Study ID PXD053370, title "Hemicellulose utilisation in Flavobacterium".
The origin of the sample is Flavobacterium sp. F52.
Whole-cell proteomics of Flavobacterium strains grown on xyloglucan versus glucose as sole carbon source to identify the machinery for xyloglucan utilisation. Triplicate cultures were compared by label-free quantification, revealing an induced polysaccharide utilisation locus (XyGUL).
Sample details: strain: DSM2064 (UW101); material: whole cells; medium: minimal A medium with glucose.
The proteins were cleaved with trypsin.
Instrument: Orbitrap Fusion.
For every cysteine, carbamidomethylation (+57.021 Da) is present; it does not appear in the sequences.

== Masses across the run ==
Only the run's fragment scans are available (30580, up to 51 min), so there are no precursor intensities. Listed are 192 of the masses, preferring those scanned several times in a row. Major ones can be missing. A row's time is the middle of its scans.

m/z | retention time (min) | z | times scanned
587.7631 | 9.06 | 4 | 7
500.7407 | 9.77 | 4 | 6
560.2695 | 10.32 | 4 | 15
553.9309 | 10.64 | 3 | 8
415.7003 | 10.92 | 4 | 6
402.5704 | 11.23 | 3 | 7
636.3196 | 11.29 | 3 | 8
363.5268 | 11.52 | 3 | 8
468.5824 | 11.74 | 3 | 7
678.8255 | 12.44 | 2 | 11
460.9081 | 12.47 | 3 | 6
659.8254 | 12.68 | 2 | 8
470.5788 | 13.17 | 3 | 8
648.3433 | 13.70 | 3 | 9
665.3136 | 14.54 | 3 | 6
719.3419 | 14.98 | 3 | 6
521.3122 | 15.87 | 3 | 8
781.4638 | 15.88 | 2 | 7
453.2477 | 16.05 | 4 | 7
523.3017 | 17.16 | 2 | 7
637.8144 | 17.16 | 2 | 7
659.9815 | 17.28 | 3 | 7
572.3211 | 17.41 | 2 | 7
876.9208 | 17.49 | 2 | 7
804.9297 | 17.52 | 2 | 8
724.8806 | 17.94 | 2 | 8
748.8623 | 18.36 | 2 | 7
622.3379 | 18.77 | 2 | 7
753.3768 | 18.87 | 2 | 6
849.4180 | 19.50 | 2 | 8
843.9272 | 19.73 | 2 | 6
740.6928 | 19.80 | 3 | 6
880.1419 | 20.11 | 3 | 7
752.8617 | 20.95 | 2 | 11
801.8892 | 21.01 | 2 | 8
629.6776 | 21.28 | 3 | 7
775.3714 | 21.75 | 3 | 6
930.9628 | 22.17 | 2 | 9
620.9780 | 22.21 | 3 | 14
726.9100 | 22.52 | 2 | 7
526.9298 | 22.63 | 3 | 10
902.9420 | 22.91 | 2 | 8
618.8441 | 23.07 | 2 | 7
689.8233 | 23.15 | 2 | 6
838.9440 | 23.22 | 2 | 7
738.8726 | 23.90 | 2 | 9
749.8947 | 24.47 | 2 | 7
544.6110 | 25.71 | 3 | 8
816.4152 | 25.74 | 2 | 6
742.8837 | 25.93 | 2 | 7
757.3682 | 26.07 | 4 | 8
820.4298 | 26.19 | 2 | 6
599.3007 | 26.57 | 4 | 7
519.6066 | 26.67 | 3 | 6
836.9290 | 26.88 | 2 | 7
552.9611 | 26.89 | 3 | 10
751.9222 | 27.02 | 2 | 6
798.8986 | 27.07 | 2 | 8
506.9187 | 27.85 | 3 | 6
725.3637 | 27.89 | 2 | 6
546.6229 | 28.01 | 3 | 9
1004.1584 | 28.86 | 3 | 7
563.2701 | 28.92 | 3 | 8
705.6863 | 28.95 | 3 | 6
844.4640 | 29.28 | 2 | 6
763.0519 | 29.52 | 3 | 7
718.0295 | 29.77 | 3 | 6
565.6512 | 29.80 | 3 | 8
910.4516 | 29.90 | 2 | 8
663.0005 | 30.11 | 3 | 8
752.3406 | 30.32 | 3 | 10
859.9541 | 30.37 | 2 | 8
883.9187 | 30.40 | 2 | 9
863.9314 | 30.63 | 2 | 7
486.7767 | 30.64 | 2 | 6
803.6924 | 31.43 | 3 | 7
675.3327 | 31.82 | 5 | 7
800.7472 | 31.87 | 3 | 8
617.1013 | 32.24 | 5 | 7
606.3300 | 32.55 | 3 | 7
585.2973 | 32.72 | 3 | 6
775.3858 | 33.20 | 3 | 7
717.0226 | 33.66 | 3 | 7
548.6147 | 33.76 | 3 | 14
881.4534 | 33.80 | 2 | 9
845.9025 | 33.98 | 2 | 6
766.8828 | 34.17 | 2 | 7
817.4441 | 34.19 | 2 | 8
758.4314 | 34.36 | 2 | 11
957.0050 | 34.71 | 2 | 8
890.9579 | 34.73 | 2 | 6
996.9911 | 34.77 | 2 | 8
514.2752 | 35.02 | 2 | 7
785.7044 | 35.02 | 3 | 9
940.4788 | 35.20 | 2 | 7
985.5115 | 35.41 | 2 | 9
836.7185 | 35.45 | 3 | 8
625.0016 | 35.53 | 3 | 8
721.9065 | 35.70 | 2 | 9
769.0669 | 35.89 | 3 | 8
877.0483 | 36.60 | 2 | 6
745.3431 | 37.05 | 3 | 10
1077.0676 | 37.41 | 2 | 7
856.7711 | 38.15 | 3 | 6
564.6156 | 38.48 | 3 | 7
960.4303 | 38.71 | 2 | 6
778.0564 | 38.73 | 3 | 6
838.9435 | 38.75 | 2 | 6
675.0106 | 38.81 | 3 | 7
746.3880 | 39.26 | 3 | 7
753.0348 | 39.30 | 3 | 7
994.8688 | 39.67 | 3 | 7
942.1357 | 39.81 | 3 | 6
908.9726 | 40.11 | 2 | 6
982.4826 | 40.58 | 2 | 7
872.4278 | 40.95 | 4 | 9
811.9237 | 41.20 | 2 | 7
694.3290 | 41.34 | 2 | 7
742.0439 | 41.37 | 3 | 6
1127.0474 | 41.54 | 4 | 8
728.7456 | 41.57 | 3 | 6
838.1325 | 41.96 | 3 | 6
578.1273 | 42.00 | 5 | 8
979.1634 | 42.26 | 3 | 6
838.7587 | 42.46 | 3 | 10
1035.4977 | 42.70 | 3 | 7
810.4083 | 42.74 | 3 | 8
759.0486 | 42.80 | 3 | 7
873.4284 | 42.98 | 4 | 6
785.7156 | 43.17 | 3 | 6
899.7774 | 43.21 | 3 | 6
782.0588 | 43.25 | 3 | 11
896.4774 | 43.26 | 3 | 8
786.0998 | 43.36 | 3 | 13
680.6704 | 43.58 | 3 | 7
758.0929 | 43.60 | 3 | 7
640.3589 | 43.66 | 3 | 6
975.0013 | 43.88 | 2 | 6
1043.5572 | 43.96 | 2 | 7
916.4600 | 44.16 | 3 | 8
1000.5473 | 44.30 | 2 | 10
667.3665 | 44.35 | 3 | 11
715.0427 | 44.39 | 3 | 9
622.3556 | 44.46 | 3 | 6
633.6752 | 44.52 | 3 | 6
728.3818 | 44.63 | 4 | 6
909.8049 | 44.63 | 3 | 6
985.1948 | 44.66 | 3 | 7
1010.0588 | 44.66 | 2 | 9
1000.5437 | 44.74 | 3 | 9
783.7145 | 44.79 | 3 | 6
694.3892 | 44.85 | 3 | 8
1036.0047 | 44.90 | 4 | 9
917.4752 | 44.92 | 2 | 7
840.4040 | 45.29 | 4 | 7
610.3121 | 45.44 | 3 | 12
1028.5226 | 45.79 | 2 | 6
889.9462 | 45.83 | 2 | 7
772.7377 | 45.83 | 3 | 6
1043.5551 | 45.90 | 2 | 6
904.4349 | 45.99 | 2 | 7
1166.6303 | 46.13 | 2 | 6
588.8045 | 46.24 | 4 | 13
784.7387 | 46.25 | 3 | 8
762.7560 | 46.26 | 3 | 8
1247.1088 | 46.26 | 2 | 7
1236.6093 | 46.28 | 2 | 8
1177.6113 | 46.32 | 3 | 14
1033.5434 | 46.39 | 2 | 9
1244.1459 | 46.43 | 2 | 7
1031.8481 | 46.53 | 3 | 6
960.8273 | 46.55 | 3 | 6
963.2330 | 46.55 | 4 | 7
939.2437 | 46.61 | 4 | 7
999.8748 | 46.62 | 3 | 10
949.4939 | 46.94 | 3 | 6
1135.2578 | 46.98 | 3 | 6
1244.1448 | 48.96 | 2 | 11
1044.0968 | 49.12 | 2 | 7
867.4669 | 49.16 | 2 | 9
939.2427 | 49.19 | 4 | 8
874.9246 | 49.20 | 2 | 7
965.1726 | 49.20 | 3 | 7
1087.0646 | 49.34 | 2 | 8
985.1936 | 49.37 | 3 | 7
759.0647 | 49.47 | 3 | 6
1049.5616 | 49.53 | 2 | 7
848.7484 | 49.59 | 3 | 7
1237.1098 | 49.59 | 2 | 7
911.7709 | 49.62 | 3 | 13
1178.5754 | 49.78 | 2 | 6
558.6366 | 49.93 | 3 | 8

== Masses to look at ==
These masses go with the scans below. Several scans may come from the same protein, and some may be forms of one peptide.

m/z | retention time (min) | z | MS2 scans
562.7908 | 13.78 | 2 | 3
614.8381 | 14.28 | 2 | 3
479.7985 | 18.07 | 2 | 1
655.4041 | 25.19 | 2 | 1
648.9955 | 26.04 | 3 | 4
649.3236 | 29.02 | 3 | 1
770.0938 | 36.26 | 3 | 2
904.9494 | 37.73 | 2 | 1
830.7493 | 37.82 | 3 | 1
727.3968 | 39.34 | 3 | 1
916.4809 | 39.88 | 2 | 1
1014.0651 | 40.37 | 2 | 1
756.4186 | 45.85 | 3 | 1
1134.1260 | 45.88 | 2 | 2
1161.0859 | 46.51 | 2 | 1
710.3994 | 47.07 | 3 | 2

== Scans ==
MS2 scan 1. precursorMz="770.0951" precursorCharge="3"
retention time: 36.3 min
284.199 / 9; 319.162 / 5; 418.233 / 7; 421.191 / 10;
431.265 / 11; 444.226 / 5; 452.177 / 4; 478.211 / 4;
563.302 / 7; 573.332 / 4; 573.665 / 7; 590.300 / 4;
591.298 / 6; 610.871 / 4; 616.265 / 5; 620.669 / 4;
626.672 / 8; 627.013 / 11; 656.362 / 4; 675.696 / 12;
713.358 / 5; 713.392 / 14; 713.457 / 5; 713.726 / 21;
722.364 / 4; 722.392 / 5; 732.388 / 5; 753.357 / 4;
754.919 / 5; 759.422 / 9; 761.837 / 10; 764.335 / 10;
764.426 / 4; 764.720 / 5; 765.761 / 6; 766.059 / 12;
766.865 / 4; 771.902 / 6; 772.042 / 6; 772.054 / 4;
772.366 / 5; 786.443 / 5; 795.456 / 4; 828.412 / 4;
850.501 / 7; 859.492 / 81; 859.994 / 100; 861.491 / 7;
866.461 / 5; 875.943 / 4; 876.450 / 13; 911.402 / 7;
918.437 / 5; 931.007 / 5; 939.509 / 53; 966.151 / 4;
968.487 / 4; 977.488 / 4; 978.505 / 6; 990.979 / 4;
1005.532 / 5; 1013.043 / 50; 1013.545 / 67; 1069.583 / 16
Peak labels:
- 713.457: y6
- 850.501: y7
- 610.871: y10^2
- 859.492: y15^2
- 939.509: y16^2
- 1013.043: y17^2
- 675.696: y17^3
- 1069.583: y18^2
- 713.392: y18^3
- 284.199: b3
- 431.265: b4
- 591.298: b5
- 931.007: y16-17^2
- 656.362: b12-18^2
- 563.302: a5
- 764.426: precursor-17^3
- 421.191: internal IFC
- 713.726: y18^3+i
- 859.994: y15^2+i
- 1013.545: y17^2+i
Top hit: GIIFCPISEAIKEHPELVKK
Probability: 0.90
Runners-up: none
From: Cysteine desulfurase activator complex subunit SufB (sufB, A0A1G5BKD4, Flavobacterium anhuiense)

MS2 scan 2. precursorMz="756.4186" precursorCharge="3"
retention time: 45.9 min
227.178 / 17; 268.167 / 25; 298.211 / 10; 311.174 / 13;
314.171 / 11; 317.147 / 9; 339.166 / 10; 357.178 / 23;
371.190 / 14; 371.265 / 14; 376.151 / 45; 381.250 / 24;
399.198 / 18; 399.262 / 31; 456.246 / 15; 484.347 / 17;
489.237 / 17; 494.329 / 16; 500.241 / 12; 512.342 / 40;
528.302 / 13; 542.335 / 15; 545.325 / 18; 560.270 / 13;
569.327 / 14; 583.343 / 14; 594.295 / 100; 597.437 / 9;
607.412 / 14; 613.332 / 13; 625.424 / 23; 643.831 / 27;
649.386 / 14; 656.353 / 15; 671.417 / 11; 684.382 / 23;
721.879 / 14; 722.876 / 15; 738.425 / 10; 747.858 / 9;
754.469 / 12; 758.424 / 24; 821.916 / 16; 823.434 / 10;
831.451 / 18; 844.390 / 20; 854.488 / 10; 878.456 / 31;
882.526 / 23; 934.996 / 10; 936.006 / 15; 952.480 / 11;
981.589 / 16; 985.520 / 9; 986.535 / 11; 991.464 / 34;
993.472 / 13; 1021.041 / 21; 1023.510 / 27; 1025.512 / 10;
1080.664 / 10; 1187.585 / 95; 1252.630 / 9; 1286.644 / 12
Peak labels:
- 399.198: y3
- 500.241: y4
- 613.332: y5
- 844.390: y7
- 991.464: y8
- 1187.585: y10
- 594.295: y10^2
- 1286.644: y11
- 643.831: y11^2
- 721.879: y13^2
- 821.916: y15^2
- 878.456: y16^2
- 934.996: y17^2
- 985.520: y18^2
- 1021.041: y19^2
- 227.178: b2
- 298.211: b3
- 399.262: b4
- 512.342: b5
- 625.424: b6
- 754.469: b7
- 882.526: b9
- 981.589: b10
- 1080.664: b11
- 381.250: b4-18
- 494.329: b5-18
- 607.412: b6-18
- 371.265: a4
- 484.347: a5
- 314.171: internal LEA
- 357.178: internal EAGV
- 371.190: internal LEAG
Top hit: LLATLLEAGVVPVFCAITHDK
Probability: 0.99
Runners-up: none
From: Acetylglutamate kinase (argB, A0A444W0B0, Flavobacterium anhuiense)

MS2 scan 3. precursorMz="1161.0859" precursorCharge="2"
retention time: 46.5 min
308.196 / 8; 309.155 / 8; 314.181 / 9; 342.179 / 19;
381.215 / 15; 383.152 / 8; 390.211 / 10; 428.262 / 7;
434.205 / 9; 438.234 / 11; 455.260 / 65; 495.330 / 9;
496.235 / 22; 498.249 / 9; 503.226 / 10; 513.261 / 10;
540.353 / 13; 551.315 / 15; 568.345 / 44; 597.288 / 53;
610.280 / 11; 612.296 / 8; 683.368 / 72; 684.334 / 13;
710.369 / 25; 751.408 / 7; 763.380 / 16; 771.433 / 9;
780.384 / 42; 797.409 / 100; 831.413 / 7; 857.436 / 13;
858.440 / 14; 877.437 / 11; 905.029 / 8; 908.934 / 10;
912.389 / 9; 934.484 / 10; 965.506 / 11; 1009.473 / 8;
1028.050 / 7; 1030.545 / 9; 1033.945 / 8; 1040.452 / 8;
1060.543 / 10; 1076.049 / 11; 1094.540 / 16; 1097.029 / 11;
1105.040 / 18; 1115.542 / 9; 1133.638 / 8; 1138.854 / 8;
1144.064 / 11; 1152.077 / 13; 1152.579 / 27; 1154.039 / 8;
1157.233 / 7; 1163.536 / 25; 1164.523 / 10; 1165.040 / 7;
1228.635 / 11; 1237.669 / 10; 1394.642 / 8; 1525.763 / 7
Peak labels:
- 381.215: y3
- 496.235: y4
- 597.288: y5
- 710.369: y6
- 857.436: y7
- 1076.049: y19^2
- 342.179: b4
- 455.260: b5
- 568.345: b6
- 683.368: b7
- 797.409: b8
- 965.506: b10
- 1094.540: b11
- 438.234: b5-17
- 551.315: b6-17
- 780.384: b8-17
- 877.437: b9-17
- 314.181: a4
- 1152.077: precursor-18^2
- 1152.579: precursor-17^2
- 858.440: y7+i
Top hit: IGGNIIDNPAELEQFLTDFSK
Probability: 0.70
Runners-up: IGGNIIDNPAELEQFITDFSK (prob. 0.30)
The I/L forms fit the peaks equally well.
From: Acetylglutamate kinase (argB, A0A444W0B0, Flavobacterium anhuiense)

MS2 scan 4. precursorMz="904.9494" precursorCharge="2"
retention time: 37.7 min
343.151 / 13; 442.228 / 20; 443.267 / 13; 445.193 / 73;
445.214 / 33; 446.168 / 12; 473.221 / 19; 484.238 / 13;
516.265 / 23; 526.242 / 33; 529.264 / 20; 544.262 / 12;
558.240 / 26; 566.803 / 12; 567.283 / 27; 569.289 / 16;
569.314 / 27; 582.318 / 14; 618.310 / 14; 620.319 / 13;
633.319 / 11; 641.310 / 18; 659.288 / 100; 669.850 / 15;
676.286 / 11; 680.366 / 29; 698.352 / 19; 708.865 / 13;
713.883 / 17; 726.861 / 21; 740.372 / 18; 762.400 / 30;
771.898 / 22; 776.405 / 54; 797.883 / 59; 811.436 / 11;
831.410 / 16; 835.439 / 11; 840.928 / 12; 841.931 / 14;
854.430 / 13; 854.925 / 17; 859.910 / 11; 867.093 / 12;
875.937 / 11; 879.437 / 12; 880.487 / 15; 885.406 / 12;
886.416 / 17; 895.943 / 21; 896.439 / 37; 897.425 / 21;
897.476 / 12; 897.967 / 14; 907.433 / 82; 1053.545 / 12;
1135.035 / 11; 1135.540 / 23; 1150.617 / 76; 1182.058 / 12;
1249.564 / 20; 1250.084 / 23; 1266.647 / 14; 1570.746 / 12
Peak labels:
- 569.314: y4
- 698.352: y5
- 811.436: y6
- 1150.617: y9
- 633.319: y10^2
- 740.372: y12^2
- 797.883: y13^2
- 854.430: y14^2
- 445.193: b4
- 544.262: b5
- 659.288: b6
- 566.803: y9-18^2
- 526.242: b5-18
- 516.265: a5
- 895.943: precursor-18^2
- 896.439: precursor-17^2
- 854.925: y14^2+i
Top hit: TLDDVDPELLEMYKK
Probability: 0.99
Runners-up: none
From: Cysteine desulfurase activator complex subunit SufB (sufB, A0A1G5BKD4, Flavobacterium anhuiense)

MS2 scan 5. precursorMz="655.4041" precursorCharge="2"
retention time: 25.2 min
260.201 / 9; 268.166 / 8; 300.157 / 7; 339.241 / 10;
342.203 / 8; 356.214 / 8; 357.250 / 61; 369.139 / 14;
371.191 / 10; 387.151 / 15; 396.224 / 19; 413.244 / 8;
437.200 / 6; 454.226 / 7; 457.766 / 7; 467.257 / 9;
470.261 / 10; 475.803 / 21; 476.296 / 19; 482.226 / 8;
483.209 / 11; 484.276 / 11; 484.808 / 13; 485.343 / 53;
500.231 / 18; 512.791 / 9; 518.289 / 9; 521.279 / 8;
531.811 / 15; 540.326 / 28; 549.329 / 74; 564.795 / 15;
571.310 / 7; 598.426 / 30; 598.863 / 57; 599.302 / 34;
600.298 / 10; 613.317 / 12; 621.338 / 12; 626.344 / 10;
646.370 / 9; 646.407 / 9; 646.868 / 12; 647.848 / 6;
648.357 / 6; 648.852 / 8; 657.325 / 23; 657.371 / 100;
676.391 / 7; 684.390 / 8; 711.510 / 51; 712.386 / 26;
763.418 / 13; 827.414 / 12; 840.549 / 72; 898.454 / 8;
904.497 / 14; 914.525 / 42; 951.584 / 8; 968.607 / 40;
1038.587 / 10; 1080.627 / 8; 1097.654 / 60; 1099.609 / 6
Peak labels:
- 357.250: y3
- 485.343: y4
- 598.426: y5
- 711.510: y6
- 840.549: y7
- 968.607: y8
- 484.808: y8^2
- 1097.654: y9
- 549.329: y9^2
- 598.863: y10^2
- 342.203: b3
- 470.261: b4
- 599.302: b5
- 712.386: b6
- 951.584: y8-17
- 475.803: y8-18^2
- 476.296: y8-17^2
- 1080.627: y9-17
- 540.326: y9-18^2
- 571.310: a5
- 684.390: a6
- 646.407: precursor-18^2
- 356.214: internal EII
- 369.139: internal EQE-18
- 371.191: internal QEI
- 387.151: internal EQE
- 484.276: internal QEII
- 500.231: internal EQEI
Top hit: IVEQEIIKPLK
Probability: 0.99
Runners-up: none

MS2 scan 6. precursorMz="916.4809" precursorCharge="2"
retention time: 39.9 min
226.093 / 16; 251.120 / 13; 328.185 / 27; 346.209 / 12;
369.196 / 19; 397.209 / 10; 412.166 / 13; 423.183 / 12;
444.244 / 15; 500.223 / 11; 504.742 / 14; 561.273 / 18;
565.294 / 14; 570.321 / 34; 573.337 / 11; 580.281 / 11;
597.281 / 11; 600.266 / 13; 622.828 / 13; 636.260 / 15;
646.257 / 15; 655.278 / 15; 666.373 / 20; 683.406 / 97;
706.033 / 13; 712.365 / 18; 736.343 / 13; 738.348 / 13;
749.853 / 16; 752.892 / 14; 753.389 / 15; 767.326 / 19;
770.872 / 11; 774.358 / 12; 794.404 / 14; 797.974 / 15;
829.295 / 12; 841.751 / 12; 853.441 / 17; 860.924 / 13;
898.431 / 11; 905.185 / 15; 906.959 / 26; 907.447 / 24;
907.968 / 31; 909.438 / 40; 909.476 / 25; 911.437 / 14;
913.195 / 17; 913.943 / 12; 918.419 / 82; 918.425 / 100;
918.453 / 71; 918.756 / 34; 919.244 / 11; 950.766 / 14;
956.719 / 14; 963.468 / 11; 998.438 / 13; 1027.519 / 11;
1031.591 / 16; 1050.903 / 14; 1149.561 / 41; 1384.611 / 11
Peak labels:
- 346.209: y3
- 1149.561: y10
- 752.892: y13^2
- 328.185: b3
- 570.321: b5
- 683.406: b6
- 666.373: b6-17
- 907.968: precursor-17^2
- 753.389: y13^2+i
Top hit: DVLNKLPMEFAVEAQK
Probability: 0.90
Runners-up: none
From: Cysteine desulfurase activator complex subunit SufB (sufB, A0A1G5BKD4, Flavobacterium anhuiense)

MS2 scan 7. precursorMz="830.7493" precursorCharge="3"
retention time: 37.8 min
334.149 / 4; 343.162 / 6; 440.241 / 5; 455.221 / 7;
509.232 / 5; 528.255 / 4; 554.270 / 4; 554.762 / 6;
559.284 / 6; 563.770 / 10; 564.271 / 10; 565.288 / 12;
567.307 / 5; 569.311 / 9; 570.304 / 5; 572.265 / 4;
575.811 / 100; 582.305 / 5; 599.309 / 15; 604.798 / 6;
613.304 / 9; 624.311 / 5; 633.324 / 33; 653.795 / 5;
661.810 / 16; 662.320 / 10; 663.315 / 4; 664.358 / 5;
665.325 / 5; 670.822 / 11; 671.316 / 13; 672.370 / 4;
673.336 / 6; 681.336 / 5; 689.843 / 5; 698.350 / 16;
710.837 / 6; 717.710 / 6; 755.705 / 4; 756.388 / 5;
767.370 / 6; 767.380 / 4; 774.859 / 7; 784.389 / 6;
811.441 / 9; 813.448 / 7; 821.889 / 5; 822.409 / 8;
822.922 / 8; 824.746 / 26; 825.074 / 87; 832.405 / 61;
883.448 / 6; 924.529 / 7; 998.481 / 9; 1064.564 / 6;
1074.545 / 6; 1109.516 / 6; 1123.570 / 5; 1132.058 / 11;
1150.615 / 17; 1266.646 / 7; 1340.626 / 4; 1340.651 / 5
Against scan 4, the neutral mass is about 681.34 Da heavier. The peaks in common include scan 4's y4, y5, y6, y9 and y10^2. Shifted by that mass: scan 4's b6 to 1340.626 (b12 here).
Peak labels:
- 569.311: y4
- 698.350: y5
- 811.441: y6
- 924.529: y7
- 1150.615: y9
- 575.811: y9^2
- 633.324: y10^2
- 1074.545: y18^2
- 1132.058: y19^2
- 343.162: b3
- 563.770: b10^2
- 613.304: b11^2
- 1340.626: b12
- 670.822: b12^2
- 624.311: y10-18^2
- 665.325: b6-17
- 1109.516: b10-17
- 554.762: b10-18^2
- 604.798: b11-17^2
- 661.810: b12-18^2
- 710.837: b13-17^2
- 774.859: b14-18^2
- 824.746: precursor-18^3
- 825.074: precursor-17^3
- 455.221: internal DPNK
- 564.271: b10^2+i
Top hit: QVDPNKTLDDVDPELLEMYKK
Probability: 0.90
Runners-up: none
From: Cysteine desulfurase activator complex subunit SufB (sufB, A0A1G5BKD4, Flavobacterium anhuiense)

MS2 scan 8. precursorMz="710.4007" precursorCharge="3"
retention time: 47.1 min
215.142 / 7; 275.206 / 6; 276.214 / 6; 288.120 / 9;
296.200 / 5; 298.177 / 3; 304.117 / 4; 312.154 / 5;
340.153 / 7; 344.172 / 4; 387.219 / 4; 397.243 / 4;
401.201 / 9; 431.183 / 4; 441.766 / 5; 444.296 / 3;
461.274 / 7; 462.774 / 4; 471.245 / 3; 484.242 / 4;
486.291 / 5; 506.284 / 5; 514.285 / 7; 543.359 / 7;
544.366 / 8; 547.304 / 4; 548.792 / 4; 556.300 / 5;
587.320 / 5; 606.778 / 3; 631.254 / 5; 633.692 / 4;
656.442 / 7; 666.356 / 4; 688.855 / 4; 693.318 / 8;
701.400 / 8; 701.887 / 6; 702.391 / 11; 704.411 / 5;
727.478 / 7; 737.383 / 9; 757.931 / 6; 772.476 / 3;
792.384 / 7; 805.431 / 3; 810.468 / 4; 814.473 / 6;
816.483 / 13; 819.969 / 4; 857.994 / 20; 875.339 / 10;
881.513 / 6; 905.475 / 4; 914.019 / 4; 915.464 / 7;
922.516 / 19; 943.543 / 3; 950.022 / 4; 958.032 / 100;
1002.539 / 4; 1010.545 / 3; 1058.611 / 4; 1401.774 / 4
Peak labels:
- 275.206: y2
- 461.274: y4
- 816.483: y7
- 1058.611: y9
- 1401.774: y12
- 701.400: y12^2
- 757.931: y13^2
- 814.473: y14^2
- 857.994: y15^2
- 922.516: y16^2
- 958.032: y17^2
- 215.142: b2
- 914.019: y16-17^2
- 484.242: b5-18
- 704.411: precursor-18^3
- 288.120: internal AES
- 401.201: internal IAES
Top hit: TIAESLITLEEILEIADKK
Probability: 0.99
Runners-up: none

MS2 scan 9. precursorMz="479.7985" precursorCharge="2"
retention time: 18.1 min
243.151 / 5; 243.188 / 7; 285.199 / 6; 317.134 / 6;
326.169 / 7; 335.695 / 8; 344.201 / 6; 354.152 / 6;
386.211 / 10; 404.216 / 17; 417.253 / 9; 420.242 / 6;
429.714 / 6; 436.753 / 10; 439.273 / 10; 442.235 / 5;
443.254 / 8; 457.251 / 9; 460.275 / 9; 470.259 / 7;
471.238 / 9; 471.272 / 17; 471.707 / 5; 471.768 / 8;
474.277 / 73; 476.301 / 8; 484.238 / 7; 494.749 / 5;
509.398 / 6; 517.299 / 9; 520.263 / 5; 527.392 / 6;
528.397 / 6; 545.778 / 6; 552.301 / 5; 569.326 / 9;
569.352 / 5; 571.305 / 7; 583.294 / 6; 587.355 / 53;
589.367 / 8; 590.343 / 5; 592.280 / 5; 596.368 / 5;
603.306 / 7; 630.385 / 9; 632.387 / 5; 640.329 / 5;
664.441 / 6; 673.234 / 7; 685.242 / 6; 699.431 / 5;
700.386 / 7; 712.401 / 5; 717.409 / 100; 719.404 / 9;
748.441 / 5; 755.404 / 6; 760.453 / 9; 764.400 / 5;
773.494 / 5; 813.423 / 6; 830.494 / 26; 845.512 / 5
Peak labels:
- 404.216: y3
- 517.299: y4
- 630.385: y5
- 717.409: y6
- 830.494: y7
- 700.386: y6-17
- 443.254: internal SLLE
Top hit: KISLLEQK
Probability: 0.70
Runners-up: KISILEQK (prob. 0.30)
The I/L forms fit the peaks equally well.

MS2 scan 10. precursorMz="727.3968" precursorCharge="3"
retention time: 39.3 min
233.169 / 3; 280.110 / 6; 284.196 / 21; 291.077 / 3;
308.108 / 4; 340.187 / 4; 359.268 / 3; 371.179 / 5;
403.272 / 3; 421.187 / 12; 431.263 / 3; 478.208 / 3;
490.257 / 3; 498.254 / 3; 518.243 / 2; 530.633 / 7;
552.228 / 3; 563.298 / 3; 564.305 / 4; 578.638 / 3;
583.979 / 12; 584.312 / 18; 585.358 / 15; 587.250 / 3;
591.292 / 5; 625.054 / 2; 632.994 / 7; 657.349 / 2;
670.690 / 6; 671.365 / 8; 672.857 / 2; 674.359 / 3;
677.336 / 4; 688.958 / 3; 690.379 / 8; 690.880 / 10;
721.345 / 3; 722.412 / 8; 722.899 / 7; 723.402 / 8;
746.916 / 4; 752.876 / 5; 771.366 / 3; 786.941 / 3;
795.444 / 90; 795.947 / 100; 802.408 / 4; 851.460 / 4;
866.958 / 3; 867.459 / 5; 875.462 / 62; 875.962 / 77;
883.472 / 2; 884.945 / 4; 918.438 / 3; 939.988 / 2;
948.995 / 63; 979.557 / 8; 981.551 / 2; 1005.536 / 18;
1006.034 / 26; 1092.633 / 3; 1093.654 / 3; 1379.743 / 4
Relative to scan 1, the neutral mass is about 128.09 Da lighter. Recurring here: scan 1's b3, b4 and b5. Moved by the same mass, divided by the ion's charge: scan 1's y6 to 585.358 (y5 here), y7 to 722.412 (y6 here), y15^2 to 795.444 (y14^2 here), y16^2 to 875.462 (y15^2 here), y17^2 to 948.995 (y16^2 here).
Peak labels:
- 359.268: y3
- 585.358: y5
- 722.412: y6
- 851.460: y7
- 979.557: y8
- 1092.633: y9
- 1379.743: y12
- 690.379: y12^2
- 746.916: y13^2
- 795.444: y14^2
- 875.462: y15^2
- 948.995: y16^2
- 632.994: y16^3
- 1005.536: y17^2
- 670.690: y17^3
- 284.196: b3
- 431.263: b4
- 591.292: b5
- 786.941: y14-17^2
- 866.958: y15-17^2
- 939.988: y16-18^2
- 563.298: a5
- 340.187: internal PEL
- 421.187: internal IFC
- 498.254: internal PISEA
- 518.243: internal IFCP
- 690.880: y12^2+i
- 795.947: y14^2+i
- 867.459: y15-17^2+i
- 875.962: y15^2+i
- 1006.034: y17^2+i
Top hit: GIIFCPISEAIKEHPELVK
Probability: 0.99
Runners-up: none
From: Cysteine desulfurase activator complex subunit SufB (sufB, A0A1G5BKD4, Flavobacterium anhuiense)

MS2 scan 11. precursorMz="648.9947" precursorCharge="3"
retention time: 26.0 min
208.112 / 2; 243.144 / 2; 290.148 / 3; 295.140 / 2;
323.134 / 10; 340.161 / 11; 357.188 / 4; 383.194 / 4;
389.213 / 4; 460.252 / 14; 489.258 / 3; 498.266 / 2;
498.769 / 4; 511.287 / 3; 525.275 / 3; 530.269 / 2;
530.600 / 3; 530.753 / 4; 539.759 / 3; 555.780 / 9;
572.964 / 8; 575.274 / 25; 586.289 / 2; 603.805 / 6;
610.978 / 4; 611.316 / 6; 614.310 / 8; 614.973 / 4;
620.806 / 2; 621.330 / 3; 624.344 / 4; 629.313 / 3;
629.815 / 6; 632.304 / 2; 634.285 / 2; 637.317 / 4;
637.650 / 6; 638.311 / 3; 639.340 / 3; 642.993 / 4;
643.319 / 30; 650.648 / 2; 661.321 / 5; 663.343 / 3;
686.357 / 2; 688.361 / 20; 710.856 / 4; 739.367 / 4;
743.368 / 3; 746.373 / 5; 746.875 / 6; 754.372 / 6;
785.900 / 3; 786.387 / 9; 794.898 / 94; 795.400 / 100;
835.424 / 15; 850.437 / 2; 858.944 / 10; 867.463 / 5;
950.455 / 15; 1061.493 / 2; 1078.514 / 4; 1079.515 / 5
Peak labels:
- 290.148: y2
- 389.213: y3
- 460.252: y4
- 575.274: y5
- 688.361: y6
- 835.424: y7
- 950.455: y8
- 1078.514: y9
- 539.759: y9^2
- 603.805: y10^2
- 661.321: y11^2
- 710.856: y12^2
- 746.373: y13^2
- 794.898: y14^2
- 530.269: y14^3
- 858.944: y15^2
- 572.964: y15^3
- 610.978: y16^3
- 357.188: b3
- 525.275: b5
- 624.344: b6
- 739.367: b7
- 867.463: b8
- 498.266: b9^2
- 555.780: b10^2
- 629.313: b11^2
- 743.368: b13^2
- 1061.493: y9-17
- 530.753: y9-18^2
- 785.900: y14-18^2
- 786.387: y14-17^2
- 340.161: b3-17
- 850.437: b8-17
- 489.258: b9-18^2
- 620.806: b11-17^2
- 642.993: precursor-18^3
- 643.319: precursor-17^3
- 243.144: internal NK
- 383.194: internal PAVD
- 511.287: internal PAVDK
- 639.340: internal PAVDKQ
- 530.600: y14^3+i
- 611.316: y16^3+i
- 746.875: y13^2+i
- 795.400: y14^2+i
- 1079.515: y9+i
Top hit: NNKPAVDKQDFLDAVDR
Probability: 0.99
Runners-up: none

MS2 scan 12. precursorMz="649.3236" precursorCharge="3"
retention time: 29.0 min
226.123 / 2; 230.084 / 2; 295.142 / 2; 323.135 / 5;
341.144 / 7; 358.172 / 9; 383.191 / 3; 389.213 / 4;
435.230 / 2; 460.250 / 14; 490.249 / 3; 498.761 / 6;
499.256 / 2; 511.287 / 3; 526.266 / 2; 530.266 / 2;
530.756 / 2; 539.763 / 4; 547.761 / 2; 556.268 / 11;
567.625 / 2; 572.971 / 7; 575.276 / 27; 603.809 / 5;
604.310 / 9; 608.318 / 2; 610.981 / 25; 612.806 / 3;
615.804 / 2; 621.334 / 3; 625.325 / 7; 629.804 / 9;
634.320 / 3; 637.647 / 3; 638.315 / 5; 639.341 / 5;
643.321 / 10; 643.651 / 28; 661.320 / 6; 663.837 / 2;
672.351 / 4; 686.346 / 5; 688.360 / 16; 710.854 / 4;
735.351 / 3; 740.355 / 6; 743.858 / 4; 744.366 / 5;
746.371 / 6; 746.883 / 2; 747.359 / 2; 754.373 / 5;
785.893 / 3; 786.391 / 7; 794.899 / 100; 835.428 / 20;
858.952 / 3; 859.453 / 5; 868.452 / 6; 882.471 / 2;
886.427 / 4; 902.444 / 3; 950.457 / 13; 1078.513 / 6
Relative to scan 11, the neutral mass is about 0.99 Da heavier. Shared peaks include that scan's y11^2, y12^2, y13^2, y14^2, y14^3, y15^2, y15^3 and y16^3. Shifted by that mass: scan 11's b3 to 358.172, b5 to 526.266, b6 to 625.325, b7 to 740.355, b8 to 868.452.
Peak labels:
- 389.213: y3
- 460.250: y4
- 575.276: y5
- 688.360: y6
- 835.428: y7
- 950.457: y8
- 1078.513: y9
- 539.763: y9^2
- 603.809: y10^2
- 661.320: y11^2
- 710.854: y12^2
- 746.371: y13^2
- 794.899: y14^2
- 530.266: y14^3
- 858.952: y15^2
- 572.971: y15^3
- 610.981: y16^3
- 358.172: b3
- 526.266: b5
- 625.325: b6
- 740.355: b7
- 868.452: b8
- 498.761: b9^2
- 556.268: b10^2
- 629.804: b11^2
- 686.346: b12^2
- 743.858: b13^2
- 886.427: b16^2
- 530.756: y9-18^2
- 785.893: y14-18^2
- 786.391: y14-17^2
- 341.144: b3-17
- 490.249: b9-17^2
- 547.761: b10-17^2
- 735.351: b13-17^2
- 643.321: precursor-18^3
- 643.651: precursor-17^3
- 383.191: internal PAVD
- 511.287: internal PAVDK
- 639.341: internal PAVDKQ
- 744.366: b13^2+i
- 859.453: y15^2+i
Top hit: N[+0.9840]NKPAVDKQDFLDAVDR
Probability: 0.65
Runners-up: NN[+0.9840]KPAVDKQDFLDAVDR (prob. 0.35)
Positional isomers that this scan does not fully resolve.

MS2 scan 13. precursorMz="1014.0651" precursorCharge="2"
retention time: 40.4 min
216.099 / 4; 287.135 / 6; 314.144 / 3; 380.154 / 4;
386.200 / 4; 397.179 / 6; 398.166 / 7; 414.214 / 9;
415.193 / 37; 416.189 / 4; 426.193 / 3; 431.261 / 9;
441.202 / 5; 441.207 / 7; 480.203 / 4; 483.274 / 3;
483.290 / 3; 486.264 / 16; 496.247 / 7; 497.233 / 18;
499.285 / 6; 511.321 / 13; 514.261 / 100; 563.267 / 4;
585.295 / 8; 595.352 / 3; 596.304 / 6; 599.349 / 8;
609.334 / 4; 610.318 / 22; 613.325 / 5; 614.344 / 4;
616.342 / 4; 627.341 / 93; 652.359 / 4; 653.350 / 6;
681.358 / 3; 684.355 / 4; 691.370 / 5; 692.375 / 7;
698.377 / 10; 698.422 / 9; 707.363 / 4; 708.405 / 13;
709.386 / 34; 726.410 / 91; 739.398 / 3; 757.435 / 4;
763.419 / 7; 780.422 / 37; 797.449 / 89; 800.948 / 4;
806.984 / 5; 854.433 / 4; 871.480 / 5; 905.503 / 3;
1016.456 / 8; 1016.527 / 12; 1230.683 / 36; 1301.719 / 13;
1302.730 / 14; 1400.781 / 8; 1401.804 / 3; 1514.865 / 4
Peak labels:
- 431.261: y5
- 1230.683: y12
- 1301.719: y13
- 1400.781: y14
- 757.435: y15^2
- 806.984: y16^2
- 216.099: b2
- 287.135: b3
- 415.193: b4
- 514.261: b5
- 627.341: b6
- 726.410: b7
- 797.449: b8
- 692.375: y14-17^2
- 397.179: b4-18
- 398.166: b4-17
- 496.247: b5-18
- 497.233: b5-17
- 609.334: b6-18
- 610.318: b6-17
- 708.405: b7-18
- 709.386: b7-17
- 780.422: b8-17
- 486.264: a5
- 599.349: a6
- 698.422: a7
- 314.144: internal NAQ
- 1302.730: y13+i
Top hit: TNAQVIVAPTFVNLQAAAAK
Probability: 0.90
Runners-up: none

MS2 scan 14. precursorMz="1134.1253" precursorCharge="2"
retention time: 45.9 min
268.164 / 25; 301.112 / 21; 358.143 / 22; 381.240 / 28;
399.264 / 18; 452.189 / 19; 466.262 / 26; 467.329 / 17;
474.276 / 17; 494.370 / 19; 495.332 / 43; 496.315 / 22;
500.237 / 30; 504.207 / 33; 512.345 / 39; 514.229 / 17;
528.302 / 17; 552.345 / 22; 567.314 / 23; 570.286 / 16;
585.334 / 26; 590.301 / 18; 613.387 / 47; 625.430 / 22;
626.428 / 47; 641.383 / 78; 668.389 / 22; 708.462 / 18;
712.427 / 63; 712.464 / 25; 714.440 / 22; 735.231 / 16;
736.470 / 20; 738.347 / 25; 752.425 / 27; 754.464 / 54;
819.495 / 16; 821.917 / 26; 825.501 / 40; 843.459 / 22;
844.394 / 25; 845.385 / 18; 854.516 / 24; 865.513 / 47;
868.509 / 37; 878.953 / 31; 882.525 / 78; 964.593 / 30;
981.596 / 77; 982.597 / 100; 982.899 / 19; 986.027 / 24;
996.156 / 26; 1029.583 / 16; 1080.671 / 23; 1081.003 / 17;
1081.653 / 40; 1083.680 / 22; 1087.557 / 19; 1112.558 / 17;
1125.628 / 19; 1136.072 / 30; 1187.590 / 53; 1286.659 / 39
The same neutral mass as scan 2, at another charge and at about the same time. The peaks in common include that scan's b9, b10, b11, y4, y7, y10, y11 and y15^2.
Peak labels:
- 500.237: y4
- 844.394: y7
- 1187.590: y10
- 1286.659: y11
- 821.917: y15^2
- 399.264: b4
- 512.345: b5
- 625.430: b6
- 754.464: b7
- 825.501: b8
- 882.525: b9
- 981.596: b10
- 1080.671: b11
- 736.470: b7-18
- 1125.628: precursor-17^2
Top hit: LLATLLEAGVVPVFCAITHDK
Probability: 0.99
Runners-up: none
From: Acetylglutamate kinase (argB, A0A444W0B0, Flavobacterium anhuiense)

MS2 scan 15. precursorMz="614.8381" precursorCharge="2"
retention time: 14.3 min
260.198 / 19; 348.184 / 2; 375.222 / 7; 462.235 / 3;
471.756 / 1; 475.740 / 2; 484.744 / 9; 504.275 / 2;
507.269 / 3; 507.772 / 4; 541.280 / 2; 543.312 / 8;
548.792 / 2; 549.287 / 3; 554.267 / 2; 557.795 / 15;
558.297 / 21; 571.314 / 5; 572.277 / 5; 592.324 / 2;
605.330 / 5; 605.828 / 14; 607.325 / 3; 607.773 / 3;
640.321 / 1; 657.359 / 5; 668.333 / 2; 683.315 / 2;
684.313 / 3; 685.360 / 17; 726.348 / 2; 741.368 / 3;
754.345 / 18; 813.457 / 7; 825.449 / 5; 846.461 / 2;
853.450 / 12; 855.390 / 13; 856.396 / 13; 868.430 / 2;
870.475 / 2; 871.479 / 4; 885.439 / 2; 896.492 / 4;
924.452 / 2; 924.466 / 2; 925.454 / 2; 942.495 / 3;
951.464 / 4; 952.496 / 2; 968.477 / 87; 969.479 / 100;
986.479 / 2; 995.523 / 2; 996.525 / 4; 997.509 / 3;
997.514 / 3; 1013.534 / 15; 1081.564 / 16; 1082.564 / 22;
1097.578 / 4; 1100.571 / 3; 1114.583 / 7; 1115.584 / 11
Peak labels: none
Top hit: no peptide assigned
Seems to contain ions of: ITAERNPADLK, 2+, precursor 614.34. Ions: y2 260.198, y3 375.222, y5 543.312, y6 657.359, b6 685.360, y7 813.457, b8 853.450, y8 942.495, b9 968.477, y9 1013.534, b10 1081.564, y10 1114.583

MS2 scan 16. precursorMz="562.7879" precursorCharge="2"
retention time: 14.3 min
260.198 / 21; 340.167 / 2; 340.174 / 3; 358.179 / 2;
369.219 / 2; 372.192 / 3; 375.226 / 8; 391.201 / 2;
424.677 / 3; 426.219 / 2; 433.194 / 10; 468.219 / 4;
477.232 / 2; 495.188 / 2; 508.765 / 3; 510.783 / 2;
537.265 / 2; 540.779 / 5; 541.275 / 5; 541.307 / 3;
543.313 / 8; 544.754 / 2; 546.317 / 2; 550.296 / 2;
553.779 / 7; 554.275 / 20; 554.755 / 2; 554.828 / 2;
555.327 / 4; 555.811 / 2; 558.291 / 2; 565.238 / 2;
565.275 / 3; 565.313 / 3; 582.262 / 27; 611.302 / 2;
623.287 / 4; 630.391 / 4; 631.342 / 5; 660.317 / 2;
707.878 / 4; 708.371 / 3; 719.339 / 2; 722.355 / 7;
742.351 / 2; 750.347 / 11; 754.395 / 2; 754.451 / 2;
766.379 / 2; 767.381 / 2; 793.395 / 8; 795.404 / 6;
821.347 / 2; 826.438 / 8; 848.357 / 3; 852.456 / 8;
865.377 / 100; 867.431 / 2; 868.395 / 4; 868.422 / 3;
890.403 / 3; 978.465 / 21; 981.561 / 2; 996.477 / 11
Peak labels: none
Top hit: unknown

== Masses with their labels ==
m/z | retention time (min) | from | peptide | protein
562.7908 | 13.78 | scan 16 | no label | -
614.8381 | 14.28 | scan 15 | no label | -
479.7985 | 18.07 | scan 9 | KISLLEQK (I or L uncertain) | -
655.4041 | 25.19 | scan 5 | IVEQEIIKPLK | -
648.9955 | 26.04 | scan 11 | NNKPAVDKQDFLDAVDR | -
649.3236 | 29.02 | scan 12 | N[+0.9840]NKPAVDKQDFLDAVDR (site uncertain) | -
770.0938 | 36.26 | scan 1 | GIIFCPISEAIKEHPELVKK | sufB
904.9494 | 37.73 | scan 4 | TLDDVDPELLEMYKK | sufB
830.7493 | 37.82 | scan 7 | QVDPNKTLDDVDPELLEMYKK | sufB
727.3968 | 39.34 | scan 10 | GIIFCPISEAIKEHPELVK | sufB
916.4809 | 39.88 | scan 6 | DVLNKLPMEFAVEAQK | sufB
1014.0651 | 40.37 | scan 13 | TNAQVIVAPTFVNLQAAAAK | -
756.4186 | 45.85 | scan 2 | LLATLLEAGVVPVFCAITHDK | argB
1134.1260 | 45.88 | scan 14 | LLATLLEAGVVPVFCAITHDK | argB
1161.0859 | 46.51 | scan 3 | IGGNIIDNPAELEQFLTDFSK (I or L uncertain) | argB
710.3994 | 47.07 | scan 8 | TIAESLITLEEILEIADKK | -

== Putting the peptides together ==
- Scans 1, 4, 6, 7 and 10: 5 peptides of Cysteine desulfurase activator complex subunit SufB (sufB, A0A1G5BKD4, Flavobacterium anhuiense). These scans cover residues 93-113, 150-169 and 456-471 of its 482 residues.
- Scans 2, 3 and 14: 2 peptides of Acetylglutamate kinase (argB, A0A444W0B0, Flavobacterium anhuiense). These scans cover residues 9-29 and 131-151 of its 258 residues.